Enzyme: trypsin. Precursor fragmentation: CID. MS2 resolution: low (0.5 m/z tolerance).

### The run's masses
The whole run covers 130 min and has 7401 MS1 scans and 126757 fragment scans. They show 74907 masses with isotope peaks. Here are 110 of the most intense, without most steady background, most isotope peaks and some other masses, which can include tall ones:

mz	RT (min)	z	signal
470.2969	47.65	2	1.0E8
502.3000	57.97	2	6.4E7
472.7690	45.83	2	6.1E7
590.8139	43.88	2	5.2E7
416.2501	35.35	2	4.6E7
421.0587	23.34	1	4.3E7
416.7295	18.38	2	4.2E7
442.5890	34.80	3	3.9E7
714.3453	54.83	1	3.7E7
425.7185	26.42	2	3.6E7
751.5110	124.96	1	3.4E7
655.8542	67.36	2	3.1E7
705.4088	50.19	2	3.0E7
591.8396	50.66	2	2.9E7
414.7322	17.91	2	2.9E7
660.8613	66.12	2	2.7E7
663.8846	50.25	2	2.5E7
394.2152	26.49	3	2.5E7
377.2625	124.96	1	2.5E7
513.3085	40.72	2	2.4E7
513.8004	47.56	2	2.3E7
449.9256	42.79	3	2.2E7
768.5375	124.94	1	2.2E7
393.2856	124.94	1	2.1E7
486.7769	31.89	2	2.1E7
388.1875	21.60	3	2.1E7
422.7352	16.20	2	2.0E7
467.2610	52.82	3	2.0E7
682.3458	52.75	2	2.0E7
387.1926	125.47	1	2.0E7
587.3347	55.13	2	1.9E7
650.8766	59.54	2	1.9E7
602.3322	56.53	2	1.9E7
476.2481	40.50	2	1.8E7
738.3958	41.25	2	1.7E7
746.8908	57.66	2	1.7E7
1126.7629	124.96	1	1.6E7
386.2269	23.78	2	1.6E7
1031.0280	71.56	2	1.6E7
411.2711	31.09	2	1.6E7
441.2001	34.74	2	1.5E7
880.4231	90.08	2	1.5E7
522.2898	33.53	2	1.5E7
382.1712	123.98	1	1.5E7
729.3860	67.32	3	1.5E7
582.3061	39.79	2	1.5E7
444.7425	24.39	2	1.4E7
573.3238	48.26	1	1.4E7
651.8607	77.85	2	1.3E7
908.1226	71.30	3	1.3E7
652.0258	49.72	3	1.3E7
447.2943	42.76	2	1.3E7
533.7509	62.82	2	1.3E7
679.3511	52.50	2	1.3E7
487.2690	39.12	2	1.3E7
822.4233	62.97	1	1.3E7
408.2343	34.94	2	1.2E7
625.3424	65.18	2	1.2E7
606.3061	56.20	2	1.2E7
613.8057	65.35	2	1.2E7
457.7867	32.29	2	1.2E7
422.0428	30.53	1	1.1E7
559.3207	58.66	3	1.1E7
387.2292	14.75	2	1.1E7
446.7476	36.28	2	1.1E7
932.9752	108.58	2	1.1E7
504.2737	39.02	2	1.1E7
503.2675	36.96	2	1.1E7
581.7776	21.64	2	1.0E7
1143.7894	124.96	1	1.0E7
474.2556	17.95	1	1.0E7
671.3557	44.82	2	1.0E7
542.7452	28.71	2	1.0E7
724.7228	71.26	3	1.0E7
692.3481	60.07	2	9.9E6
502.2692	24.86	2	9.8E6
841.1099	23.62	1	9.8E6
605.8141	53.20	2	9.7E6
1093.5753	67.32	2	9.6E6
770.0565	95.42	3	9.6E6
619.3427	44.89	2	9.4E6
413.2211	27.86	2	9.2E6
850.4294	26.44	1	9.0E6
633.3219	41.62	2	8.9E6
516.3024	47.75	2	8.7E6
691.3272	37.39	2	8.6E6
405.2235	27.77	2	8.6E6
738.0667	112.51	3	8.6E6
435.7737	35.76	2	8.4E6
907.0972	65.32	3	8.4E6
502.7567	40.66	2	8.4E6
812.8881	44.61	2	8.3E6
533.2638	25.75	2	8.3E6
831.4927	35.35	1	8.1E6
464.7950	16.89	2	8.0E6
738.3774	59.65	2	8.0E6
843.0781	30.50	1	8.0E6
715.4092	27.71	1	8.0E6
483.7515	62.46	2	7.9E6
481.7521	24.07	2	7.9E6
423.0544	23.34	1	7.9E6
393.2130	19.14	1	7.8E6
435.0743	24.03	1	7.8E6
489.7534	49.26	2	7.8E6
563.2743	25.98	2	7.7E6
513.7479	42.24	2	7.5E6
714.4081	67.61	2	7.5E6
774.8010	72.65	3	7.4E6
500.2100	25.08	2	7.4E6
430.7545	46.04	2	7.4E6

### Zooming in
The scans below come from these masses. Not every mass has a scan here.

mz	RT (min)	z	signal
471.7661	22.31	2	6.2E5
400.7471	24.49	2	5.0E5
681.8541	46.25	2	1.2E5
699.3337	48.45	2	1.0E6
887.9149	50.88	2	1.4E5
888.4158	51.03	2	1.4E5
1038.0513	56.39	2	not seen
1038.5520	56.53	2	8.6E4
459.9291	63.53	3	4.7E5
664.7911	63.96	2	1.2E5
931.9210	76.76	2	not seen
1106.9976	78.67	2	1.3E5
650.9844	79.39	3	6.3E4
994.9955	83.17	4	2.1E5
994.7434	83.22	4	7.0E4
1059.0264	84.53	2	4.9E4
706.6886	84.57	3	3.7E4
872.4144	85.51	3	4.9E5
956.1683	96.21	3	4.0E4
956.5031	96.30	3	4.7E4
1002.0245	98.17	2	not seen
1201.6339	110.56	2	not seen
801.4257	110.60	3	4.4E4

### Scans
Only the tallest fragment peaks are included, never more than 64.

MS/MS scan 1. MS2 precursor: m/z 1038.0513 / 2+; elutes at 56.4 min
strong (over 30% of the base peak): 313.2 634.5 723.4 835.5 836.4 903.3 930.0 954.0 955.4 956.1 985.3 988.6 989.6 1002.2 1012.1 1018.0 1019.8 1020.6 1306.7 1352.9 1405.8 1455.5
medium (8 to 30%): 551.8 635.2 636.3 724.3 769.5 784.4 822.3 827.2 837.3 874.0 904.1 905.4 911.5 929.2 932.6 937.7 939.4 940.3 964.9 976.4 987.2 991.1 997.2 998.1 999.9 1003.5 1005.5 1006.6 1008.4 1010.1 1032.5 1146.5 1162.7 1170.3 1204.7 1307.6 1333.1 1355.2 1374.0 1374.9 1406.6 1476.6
Possible peptides:
  LKEVEAVC[Carbamidomethyl]NPIVSAVYQR (confidence 90%)
Identified fragments: {"y6": 723.4, "y9": 1032.5, "y11": 1306.7, "y12": 1405.8, "b7": 769.5, "b12": 1352.9, "b8-18": 911.5, "y6 isotope": 724.3, "y11 isotope": 1307.6, "y12 isotope": 1406.6}

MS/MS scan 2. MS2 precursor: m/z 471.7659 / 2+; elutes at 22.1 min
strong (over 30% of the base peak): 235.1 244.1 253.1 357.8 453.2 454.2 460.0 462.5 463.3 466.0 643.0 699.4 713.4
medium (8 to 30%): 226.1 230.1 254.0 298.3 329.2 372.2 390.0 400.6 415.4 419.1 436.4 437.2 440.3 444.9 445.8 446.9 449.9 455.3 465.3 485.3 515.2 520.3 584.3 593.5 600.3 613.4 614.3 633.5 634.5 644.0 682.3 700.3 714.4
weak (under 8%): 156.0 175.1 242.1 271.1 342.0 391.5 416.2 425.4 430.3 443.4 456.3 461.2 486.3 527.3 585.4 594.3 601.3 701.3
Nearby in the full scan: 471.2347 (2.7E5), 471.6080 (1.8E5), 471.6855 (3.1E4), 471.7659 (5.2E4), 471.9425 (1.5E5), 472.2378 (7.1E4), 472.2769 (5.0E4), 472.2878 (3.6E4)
Possible peptides:
  TQVVVGDPK (confidence 99%)
Identified fragments: {"y2": 244.1, "y5": 515.2, "y6": 614.3, "y7": 713.4, "b2": 230.1, "b3": 329.2, "b5": 527.3, "b6": 584.3, "b7": 699.4, "b7-17": 682.3, "precursor-18^2+": 462.5, "b7 isotope": 700.3, "y7 isotope": 714.4}

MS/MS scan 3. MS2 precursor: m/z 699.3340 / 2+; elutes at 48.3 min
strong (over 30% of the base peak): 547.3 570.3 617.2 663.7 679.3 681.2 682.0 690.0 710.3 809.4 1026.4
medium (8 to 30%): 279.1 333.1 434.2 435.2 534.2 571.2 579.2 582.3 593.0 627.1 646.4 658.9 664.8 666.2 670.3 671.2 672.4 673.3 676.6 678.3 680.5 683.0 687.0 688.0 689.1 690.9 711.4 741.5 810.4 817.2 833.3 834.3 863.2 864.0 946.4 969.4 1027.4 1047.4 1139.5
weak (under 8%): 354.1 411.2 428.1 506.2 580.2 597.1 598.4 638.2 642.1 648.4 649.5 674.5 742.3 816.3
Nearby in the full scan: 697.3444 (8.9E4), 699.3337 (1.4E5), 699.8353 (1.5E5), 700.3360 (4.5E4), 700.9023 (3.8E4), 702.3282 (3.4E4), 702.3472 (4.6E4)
Possible peptides:
  EELGC[Carbamidomethyl]VYLTGEK (confidence 99%)
Identified fragments: {"y3": 333.1, "y4": 434.2, "y5": 547.3, "y6": 710.3, "y7": 809.4, "y8": 969.4, "y9": 1026.4, "y10": 1139.5, "y10^2+": 570.3, "b3-18": 354.1, "b4-18": 411.2, "b6-18": 670.3, "b7-18": 833.3, "b8-18": 946.4, "b9-18": 1047.4, "precursor-18^2+": 690.0, "b6-18 isotope": 671.2, "y6 isotope": 711.4, "y7 isotope": 810.4, "b7-18 isotope": 834.3, "y9 isotope": 1027.4}

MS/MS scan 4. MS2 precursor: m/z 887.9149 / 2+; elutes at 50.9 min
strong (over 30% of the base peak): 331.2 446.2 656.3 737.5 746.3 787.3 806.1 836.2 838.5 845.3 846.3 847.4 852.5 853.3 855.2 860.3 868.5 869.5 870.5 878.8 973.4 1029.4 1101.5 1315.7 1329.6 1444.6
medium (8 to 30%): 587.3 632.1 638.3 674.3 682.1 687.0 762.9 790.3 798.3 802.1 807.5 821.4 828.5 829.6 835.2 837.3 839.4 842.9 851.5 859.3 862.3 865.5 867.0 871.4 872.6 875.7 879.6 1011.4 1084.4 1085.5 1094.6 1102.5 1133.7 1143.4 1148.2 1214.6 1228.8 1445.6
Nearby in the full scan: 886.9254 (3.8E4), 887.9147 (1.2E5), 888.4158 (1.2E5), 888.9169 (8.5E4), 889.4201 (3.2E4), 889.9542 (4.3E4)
Possible peptides:
  GSEDATIQQVNWDPSK (confidence 99%)
Identified fragments: {"y3": 331.2, "y4": 446.2, "y6": 746.3, "y7": 845.3, "y8": 973.4, "y9": 1101.5, "y10": 1214.6, "y11": 1315.7, "b7": 674.3, "b10": 1029.4, "b11": 1143.4, "b12": 1329.6, "b13": 1444.6, "y7-17": 828.5, "y9-17": 1084.4, "b7-18": 656.3, "b10-18": 1011.4, "precursor-18^2+": 878.8, "y7-17 isotope": 829.6, "y9-17 isotope": 1085.5, "y9 isotope": 1102.5, "b13 isotope": 1445.6}

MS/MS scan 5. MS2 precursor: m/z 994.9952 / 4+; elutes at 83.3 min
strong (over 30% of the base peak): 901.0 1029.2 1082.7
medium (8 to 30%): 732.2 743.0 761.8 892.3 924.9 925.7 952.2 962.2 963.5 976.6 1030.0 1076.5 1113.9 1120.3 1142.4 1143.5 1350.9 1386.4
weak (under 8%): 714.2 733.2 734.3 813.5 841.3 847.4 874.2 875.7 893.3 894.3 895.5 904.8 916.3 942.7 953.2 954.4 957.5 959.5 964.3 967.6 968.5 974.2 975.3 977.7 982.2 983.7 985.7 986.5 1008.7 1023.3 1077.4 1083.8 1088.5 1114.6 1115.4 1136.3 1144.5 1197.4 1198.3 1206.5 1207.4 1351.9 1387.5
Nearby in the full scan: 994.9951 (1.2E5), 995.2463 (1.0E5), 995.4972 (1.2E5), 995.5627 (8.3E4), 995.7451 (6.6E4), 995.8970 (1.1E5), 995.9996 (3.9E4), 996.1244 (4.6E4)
Possible peptides:
  DGMDEAIC[Carbamidomethyl]PVDSFQQGPILDDEINQAIVRPLVHGVK selected as M+1 (confidence 90%)
Identified fragments: {"y17^2+": 952.2, "y18^2+": 1008.7, "y20^2+": 1113.9, "y20^3+": 743.0, "y21^2+": 1142.4, "y21^3+": 761.8, "y28^3+": 1029.2, "y29^3+": 1082.7, "y30^3+": 1120.3, "b7": 732.2, "b8": 892.3, "b10": 1088.5, "b7 isotope": 733.2, "b8 isotope": 893.3}

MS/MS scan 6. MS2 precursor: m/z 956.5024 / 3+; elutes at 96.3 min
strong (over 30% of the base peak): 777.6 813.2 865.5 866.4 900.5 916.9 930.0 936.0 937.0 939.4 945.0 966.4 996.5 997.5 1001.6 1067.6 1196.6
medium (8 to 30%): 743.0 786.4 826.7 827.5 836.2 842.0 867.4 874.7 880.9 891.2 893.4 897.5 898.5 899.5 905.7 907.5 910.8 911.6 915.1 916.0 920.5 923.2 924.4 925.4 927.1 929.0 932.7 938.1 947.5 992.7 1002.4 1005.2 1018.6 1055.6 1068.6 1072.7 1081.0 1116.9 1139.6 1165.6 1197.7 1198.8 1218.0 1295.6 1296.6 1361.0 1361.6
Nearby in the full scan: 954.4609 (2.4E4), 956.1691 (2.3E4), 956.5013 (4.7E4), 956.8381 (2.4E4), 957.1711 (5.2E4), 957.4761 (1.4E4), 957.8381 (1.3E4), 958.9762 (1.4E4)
Possible peptides:
  VDVDELKPIAEQFSVEAMPTFLFIK selected as M+1 (confidence 90%)
Identified fragments: {"y7": 865.5, "y8": 996.5, "y9": 1067.6, "y10": 1196.6, "b13^2+": 743.0, "b14^2+": 786.4, "b15^2+": 836.2, "b16^2+": 900.5, "b17^2+": 936.0, "b18^2+": 1001.6, "b24^2+": 1361.0, "y7 isotope": 866.4, "y8 isotope": 997.5, "y9 isotope": 1068.6, "y10 isotope": 1197.7}

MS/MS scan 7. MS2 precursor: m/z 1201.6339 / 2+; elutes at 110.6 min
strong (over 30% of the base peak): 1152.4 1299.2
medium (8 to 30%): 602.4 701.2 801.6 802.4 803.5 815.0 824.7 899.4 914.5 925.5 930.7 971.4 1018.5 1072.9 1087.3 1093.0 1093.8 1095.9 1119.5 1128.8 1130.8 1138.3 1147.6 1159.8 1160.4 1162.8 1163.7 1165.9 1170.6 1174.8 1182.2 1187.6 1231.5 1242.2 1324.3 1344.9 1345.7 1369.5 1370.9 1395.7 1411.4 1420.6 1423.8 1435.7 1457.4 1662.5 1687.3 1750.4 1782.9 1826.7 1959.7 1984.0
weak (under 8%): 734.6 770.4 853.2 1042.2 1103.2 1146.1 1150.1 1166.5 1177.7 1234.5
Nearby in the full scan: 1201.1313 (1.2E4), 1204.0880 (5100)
Possible peptides:
  NIWADDLAASLSTLQSLEAVVGK selected as M+1 (confidence 80%)
Identified fragments: {"y6": 602.4, "y8": 802.4, "y9": 930.7, "y12": 1231.5, "y13": 1344.9, "b8": 899.4, "b11": 1170.6, "b11-18": 1152.4, "b17-17": 1782.9}

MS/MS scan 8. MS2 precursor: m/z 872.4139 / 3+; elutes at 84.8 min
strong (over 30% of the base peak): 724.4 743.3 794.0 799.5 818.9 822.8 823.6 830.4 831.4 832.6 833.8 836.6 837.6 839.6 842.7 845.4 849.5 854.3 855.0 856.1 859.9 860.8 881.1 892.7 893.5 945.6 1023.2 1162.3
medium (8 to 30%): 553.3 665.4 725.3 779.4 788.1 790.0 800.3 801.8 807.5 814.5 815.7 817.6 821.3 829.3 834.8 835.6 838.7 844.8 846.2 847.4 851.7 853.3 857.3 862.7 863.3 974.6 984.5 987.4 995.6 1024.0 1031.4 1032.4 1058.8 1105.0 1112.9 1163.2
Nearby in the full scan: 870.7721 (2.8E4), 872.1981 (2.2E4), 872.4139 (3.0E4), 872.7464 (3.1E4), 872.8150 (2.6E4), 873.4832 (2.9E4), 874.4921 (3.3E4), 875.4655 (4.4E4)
Possible peptides:
  LFEYGGYPPQSN[Deamidated]YLFLGDYVDR selected as M+1 (confidence 35%)
  LFEYGGYPPQSNYLFLGDYVDR selected as M+2 (confidence 25%)
Deamidation and a 13C precursor both add about 1 Da.
Identified fragments (first sequence): {"y6": 724.4, "y7": 837.6, "y8": 984.5, "y14^2+": 844.8, "b4": 553.3, "b7": 830.4, "y16^2+ or b17^2+": 974.6, "y6 isotope": 725.3, "y7 isotope": 838.7}

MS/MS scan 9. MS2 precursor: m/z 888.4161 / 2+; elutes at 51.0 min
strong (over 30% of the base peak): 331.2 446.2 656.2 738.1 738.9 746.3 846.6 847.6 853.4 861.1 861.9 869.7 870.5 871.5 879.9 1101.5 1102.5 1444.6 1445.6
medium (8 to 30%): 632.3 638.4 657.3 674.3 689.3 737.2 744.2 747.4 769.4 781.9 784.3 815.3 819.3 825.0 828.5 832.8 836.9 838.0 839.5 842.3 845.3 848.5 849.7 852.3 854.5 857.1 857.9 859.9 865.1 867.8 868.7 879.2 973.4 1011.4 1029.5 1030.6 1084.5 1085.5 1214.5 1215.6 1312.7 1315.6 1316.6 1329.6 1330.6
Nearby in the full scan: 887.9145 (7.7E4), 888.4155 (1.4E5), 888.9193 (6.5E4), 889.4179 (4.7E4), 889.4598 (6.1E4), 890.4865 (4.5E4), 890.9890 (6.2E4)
Possible peptides:
  GSEDATIQQVNWDPSK selected as M+1 (confidence 99%)
Identified fragments: {"y3": 331.2, "y4": 446.2, "y5": 632.3, "y6": 746.3, "y7": 845.3, "y8": 973.4, "y9": 1101.5, "y10": 1214.5, "y11": 1315.6, "b7": 674.3, "b10": 1029.5, "b12": 1329.6, "b13": 1444.6, "y7-17": 828.5, "y9-17": 1084.5, "b7-18": 656.2, "b8-18": 784.3, "b10-18": 1011.4, "precursor-18^2+": 879.2, "b7-18 isotope": 657.3, "y6 isotope": 747.4, "b10 isotope": 1030.6, "y9-17 isotope": 1085.5, "y10 isotope": 1215.6, "y11 isotope": 1316.6, "b13 isotope": 1445.6}

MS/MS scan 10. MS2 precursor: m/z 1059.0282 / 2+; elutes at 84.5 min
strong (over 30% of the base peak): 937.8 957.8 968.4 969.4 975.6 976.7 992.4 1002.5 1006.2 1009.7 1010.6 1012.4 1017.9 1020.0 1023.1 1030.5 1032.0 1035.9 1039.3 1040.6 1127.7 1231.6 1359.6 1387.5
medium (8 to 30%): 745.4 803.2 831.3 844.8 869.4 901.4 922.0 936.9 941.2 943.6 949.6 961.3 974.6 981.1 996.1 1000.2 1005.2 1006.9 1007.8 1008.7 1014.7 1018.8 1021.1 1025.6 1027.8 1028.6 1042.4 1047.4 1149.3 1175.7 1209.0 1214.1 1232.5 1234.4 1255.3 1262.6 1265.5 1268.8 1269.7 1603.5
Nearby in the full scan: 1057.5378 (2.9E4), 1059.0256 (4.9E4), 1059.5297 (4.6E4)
Possible peptides:
  MNAEGAALQGSGWVWLALDK (confidence 90%)
Identified fragments: {"y6": 745.4, "y8": 1030.5, "y11": 1231.6, "y12": 1359.6, "b10": 943.6, "b9-17": 869.4, "y11 isotope": 1232.5}

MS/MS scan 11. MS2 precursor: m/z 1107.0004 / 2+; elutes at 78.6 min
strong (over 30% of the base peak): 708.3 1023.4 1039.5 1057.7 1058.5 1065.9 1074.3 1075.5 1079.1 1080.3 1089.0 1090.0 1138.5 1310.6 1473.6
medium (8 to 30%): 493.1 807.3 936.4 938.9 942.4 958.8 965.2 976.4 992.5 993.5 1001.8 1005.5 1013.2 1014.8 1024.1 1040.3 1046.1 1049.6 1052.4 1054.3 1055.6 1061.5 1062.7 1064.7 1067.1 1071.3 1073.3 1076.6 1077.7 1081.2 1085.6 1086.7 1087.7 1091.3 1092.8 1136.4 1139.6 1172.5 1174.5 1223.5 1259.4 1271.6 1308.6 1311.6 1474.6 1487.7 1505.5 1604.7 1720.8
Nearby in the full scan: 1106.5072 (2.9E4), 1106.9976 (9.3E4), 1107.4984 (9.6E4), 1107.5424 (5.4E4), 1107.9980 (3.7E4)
Possible peptides:
  STGLSYMYSSLSEVSQWC[Carbamidomethyl]K (confidence 99%)
Identified fragments: {"y3": 493.1, "y5": 708.3, "y6": 807.3, "y7": 936.4, "y8": 1023.4, "y9": 1136.4, "y10": 1223.5, "y11": 1310.6, "y12": 1473.6, "y13": 1604.7, "b14": 1505.5, "b16": 1720.8, "y8-18": 1005.5, "b11-18": 1172.5, "b14-18": 1487.7, "y11 isotope": 1311.6, "y12 isotope": 1474.6}

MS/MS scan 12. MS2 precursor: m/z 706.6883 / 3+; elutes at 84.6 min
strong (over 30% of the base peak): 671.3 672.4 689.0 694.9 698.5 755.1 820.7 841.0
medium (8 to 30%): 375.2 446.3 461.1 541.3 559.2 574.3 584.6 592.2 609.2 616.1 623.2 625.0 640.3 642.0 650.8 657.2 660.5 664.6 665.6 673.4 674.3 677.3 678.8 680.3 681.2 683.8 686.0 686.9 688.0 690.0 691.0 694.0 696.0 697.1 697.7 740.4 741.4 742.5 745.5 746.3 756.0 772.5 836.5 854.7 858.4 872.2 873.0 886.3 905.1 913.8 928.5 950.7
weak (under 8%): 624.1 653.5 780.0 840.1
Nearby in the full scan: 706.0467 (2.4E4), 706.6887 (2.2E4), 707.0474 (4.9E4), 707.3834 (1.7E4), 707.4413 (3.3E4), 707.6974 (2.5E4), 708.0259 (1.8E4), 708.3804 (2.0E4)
Possible peptides:
  MNAEGAALQGSGWVWLALDK selected as M+1 (confidence 85%)
Identified fragments: {"y3": 375.2, "y5": 559.2, "y6": 745.5, "y12^2+": 680.3, "y14^2+": 772.5, "b6": 574.3, "b9": 886.3, "b14^2+": 686.9, "b15^2+": 780.0, "b17^2+": 872.2, "b18^2+": 928.5, "y4 or b4": 446.3, "y16^2+ or b16^2+": 836.5, "y6 isotope": 746.3}

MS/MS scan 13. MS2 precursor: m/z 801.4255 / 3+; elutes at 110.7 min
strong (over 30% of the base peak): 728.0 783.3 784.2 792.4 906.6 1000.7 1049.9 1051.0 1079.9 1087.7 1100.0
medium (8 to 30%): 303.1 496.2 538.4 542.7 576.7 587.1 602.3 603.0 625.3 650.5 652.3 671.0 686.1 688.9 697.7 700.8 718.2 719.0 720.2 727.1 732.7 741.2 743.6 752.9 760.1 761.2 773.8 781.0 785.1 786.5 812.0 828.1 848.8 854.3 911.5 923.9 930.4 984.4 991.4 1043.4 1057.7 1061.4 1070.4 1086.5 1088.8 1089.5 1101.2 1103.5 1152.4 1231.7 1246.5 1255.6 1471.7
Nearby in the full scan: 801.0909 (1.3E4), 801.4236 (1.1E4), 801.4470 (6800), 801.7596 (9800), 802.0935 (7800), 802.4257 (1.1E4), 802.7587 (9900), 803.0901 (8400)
Possible peptides:
  NIWADDLAASLSTLQSLEAVVGK selected as M+1 (confidence 90%)
Identified fragments: {"y3": 303.1, "y6": 602.3, "y9": 930.4, "y10": 1043.4, "y12": 1231.7, "y21^2+": 1087.7, "b7": 828.1, "b14": 1471.7, "b19^2+": 1000.7, "b20^2+": 1049.9, "b21^2+": 1100.0, "b11-18^2+": 576.7, "b19-18^2+": 991.4}

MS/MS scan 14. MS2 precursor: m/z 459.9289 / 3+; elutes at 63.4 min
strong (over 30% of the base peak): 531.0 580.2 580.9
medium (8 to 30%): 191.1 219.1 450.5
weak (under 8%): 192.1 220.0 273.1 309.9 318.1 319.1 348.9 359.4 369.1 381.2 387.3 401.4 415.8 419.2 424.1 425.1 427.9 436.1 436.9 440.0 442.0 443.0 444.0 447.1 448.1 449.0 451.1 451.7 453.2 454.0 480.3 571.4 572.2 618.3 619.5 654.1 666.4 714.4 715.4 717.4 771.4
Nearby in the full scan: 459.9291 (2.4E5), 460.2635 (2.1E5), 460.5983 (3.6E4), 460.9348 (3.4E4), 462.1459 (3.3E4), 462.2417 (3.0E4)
Possible peptides:
  AFVTELVDSLKR (confidence 99%)
Identified fragments: {"y7^2+": 415.8, "y8^2+": 480.3, "y9^2+": 531.0, "y10^2+": 580.2, "y11^2+": 654.1, "b2": 219.1, "b3": 318.1, "b4": 419.2, "y10-18^2+": 571.4, "a2": 191.1, "precursor-18^3+": 454.0}

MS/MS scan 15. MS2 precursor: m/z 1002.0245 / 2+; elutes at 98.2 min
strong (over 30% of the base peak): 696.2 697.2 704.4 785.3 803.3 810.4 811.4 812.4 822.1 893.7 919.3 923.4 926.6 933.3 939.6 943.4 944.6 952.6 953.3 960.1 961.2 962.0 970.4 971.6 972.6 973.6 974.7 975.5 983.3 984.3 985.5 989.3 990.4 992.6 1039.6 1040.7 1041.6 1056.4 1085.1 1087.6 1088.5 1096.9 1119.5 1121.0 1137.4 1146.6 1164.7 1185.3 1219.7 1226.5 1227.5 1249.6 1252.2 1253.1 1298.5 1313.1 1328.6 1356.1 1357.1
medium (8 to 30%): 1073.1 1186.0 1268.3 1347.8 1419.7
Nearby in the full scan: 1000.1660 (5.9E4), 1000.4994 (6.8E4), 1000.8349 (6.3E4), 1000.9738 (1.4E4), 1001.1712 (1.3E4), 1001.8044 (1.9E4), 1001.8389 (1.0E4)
Possible peptides:
  LPDWASDVTTLVWFPVR selected as M+1 (confidence 25%)
  DVNGRIM[Oxidation]LGVRASGAAGWR selected as M+1 (confidence 5%)
Another sequence also explains some of the peaks.
Identified fragments (first sequence): {"y5": 704.4, "y6": 803.3, "y12": 1419.7, "b7": 785.3, "b9": 985.5, "precursor-18^2+": 992.6}

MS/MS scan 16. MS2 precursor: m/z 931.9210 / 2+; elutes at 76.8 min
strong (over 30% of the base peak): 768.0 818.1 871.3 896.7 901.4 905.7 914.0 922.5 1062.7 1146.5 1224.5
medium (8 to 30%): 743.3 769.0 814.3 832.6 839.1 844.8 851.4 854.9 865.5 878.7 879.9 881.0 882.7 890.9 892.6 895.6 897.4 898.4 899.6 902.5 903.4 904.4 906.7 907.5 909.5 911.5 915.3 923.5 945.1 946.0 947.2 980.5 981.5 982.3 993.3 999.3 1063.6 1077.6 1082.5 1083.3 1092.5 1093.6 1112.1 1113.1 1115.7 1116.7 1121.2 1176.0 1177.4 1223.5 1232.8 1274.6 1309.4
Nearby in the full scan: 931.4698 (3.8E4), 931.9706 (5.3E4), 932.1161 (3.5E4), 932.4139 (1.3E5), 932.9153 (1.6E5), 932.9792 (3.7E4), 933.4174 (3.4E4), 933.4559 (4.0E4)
Possible peptides:
  YNDFVMSEDIEGLMAK selected as M+1 (confidence 50%)
Identified fragments: {"y10": 1092.5, "y11": 1223.5, "precursor-18^2+": 922.5, "y10 isotope": 1093.6}

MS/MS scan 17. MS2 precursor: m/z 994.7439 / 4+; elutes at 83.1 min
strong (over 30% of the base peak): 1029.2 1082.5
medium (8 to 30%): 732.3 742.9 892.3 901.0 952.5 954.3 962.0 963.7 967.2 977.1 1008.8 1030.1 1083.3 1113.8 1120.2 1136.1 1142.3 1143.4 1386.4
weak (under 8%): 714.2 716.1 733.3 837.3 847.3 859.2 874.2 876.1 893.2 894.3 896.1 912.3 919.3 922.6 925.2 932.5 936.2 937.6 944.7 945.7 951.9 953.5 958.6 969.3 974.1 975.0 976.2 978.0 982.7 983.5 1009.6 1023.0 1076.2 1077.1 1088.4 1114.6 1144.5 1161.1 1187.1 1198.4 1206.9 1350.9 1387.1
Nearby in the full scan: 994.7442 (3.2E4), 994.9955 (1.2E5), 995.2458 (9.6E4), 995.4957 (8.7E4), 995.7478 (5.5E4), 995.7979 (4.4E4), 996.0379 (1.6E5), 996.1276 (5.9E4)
Possible peptides:
  DGMDEAIC[Carbamidomethyl]PVDSFQQGPILDDEINQAIVRPLVHGVK (confidence 90%)
Identified fragments: {"y18^2+": 1008.8, "y20^2+": 1113.8, "y20^3+": 742.9, "y21^2+": 1142.3, "y26^3+": 963.7, "y28^3+": 1029.2, "y29^3+": 1082.5, "y30^3+": 1120.2, "b7": 732.3, "b8": 892.3, "b10": 1088.4, "b7 isotope": 733.3, "b8 isotope": 893.2}

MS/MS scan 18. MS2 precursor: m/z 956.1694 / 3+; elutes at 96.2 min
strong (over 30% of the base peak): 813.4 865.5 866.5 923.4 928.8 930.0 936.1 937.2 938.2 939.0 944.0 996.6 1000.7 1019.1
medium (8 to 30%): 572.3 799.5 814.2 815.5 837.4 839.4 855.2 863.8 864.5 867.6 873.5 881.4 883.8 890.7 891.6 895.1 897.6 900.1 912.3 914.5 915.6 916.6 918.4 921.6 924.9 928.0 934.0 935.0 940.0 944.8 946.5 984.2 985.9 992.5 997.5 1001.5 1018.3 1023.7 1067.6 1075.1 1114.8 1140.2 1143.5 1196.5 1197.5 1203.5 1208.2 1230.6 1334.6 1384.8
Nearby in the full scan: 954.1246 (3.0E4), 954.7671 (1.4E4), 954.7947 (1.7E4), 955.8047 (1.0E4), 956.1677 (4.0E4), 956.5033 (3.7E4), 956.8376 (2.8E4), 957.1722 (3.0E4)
Possible peptides:
  VDVDELKPIAEQFSVEAMPTFLFIK (confidence 90%)
Identified fragments: {"y7": 865.5, "y8": 996.6, "y9": 1067.6, "y10": 1196.5, "y17^2+": 985.9, "y21^3+": 813.4, "y24^3+": 923.4, "b7": 799.5, "b17^2+": 936.1, "b22^2+": 1230.6, "b9-17 or b18-18^2+": 992.5, "y7 isotope": 866.5, "y8 isotope": 997.5, "y10 isotope": 1197.5}

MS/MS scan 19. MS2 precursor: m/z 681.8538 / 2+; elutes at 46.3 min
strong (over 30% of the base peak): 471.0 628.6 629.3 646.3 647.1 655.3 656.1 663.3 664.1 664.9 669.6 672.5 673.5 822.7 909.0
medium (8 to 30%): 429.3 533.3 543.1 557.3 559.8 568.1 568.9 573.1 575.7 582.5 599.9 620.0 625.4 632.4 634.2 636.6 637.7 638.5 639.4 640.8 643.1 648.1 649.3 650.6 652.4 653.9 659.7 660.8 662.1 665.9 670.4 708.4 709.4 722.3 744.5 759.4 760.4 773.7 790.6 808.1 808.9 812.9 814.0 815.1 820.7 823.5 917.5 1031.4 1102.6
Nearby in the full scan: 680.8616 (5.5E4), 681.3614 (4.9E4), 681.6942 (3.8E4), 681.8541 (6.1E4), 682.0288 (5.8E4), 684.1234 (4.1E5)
Possible peptides:
  LFANSEQDLAVR (confidence 99%)
Identified fragments: {"y5": 573.1, "y8": 917.5, "y9": 1031.4, "y10": 1102.6, "y11^2+": 625.4, "b5": 533.3, "b4-17": 429.3, "precursor-18^2+": 672.5}

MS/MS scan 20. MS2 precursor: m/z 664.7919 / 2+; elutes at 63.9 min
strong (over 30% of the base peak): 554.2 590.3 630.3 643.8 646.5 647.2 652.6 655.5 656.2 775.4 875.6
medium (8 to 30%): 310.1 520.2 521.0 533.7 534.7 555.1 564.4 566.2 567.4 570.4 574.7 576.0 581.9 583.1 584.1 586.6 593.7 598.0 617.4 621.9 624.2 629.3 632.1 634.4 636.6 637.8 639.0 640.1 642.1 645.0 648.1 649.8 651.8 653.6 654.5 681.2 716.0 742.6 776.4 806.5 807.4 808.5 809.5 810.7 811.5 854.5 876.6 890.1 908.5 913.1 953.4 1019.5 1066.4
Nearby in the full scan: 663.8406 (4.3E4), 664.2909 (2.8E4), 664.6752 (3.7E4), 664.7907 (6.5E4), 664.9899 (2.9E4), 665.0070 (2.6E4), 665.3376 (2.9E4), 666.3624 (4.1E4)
Possible peptides:
  FDINREPFC[Carbamidomethyl]M (confidence 99%)
Identified fragments: {"y2": 310.1, "y4": 554.2, "y7": 953.4, "y8": 1066.4, "b6": 775.4, "b8": 1019.5, "b9^2+": 590.3, "b5-17": 629.3, "b7-18": 854.5, "precursor-18^2+": 655.5, "y4 isotope": 555.1, "b6 isotope": 776.4}

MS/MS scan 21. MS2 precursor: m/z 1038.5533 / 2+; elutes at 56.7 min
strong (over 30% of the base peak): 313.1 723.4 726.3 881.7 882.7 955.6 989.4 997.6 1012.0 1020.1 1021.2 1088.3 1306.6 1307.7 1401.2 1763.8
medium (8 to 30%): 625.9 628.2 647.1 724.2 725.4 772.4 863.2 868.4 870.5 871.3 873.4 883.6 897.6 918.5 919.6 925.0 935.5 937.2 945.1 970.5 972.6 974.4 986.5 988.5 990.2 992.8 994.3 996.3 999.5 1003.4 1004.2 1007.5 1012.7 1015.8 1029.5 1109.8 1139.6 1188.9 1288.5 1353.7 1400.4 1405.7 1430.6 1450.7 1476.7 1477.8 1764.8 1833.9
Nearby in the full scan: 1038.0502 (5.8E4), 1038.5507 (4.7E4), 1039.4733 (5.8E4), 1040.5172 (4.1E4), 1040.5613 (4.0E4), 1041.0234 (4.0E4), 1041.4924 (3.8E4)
Possible peptides:
  LKEVEAVC[Carbamidomethyl]NPIVSAVYQR selected as M+1 (confidence 80%)
Identified fragments: {"y6": 723.4, "y8": 935.5, "y11": 1306.6, "y12": 1405.7, "y13": 1476.7, "y16": 1833.9, "y8-17": 918.5, "y11-18": 1288.5, "y17-18^2+": 972.6, "y11 isotope": 1307.7, "y13 isotope": 1477.8}

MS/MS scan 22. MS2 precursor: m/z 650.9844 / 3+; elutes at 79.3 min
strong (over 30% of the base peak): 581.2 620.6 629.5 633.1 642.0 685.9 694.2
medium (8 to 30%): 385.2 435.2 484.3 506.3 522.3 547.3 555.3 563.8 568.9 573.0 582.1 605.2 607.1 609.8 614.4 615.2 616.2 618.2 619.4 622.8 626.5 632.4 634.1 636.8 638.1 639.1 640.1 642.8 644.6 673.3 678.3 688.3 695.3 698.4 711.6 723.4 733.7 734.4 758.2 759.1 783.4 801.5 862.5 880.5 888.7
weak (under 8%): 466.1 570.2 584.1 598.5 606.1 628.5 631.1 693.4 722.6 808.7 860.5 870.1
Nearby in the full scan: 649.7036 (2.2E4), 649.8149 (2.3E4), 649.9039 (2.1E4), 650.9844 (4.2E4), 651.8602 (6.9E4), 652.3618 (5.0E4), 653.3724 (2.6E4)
Possible peptides:
  PIGGDAGAQLYTILDMC[Carbamidomethyl]R (confidence 90%)
Identified fragments: {"y3": 466.1, "y4": 581.2, "y5": 694.2, "b8": 639.1, "b11^2+": 522.3, "b12^2+": 573.0, "b13^2+": 629.5, "b14^2+": 685.9, "b13-18^2+": 620.6, "y4 isotope": 582.1, "b8 isotope": 640.1, "y5 isotope": 695.3}

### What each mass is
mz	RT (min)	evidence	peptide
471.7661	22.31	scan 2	TQVVVGDPK
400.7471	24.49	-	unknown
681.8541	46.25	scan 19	LFANSEQDLAVR
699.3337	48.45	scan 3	EELGC[Carbamidomethyl]VYLTGEK
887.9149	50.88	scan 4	GSEDATIQQVNWDPSK
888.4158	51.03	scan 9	GSEDATIQQVNWDPSK selected as M+1
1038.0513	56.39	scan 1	LKEVEAVC[Carbamidomethyl]NPIVSAVYQR
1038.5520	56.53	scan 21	LKEVEAVC[Carbamidomethyl]NPIVSAVYQR selected as M+1 (uncertain)
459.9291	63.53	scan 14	AFVTELVDSLKR
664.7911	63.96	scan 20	FDINREPFC[Carbamidomethyl]M
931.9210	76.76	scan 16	YNDFVMSEDIEGLMAK selected as M+1 (uncertain)
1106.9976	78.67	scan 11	STGLSYMYSSLSEVSQWC[Carbamidomethyl]K
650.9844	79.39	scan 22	PIGGDAGAQLYTILDMC[Carbamidomethyl]R
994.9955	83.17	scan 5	DGMDEAIC[Carbamidomethyl]PVDSFQQGPILDDEINQAIVRPLVHGVK selected as M+1
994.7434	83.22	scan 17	DGMDEAIC[Carbamidomethyl]PVDSFQQGPILDDEINQAIVRPLVHGVK
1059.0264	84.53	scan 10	MNAEGAALQGSGWVWLALDK
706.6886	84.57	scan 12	MNAEGAALQGSGWVWLALDK selected as M+1
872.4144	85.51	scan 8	LFEYGGYPPQSN[Deamidated]YLFLGDYVDR selected as M+1 (only a guess)
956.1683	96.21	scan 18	VDVDELKPIAEQFSVEAMPTFLFIK
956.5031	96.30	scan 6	VDVDELKPIAEQFSVEAMPTFLFIK selected as M+1
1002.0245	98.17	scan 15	LPDWASDVTTLVWFPVR selected as M+1 (only a guess)
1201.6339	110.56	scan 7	NIWADDLAASLSTLQSLEAVVGK selected as M+1 (uncertain)
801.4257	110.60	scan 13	NIWADDLAASLSTLQSLEAVVGK selected as M+1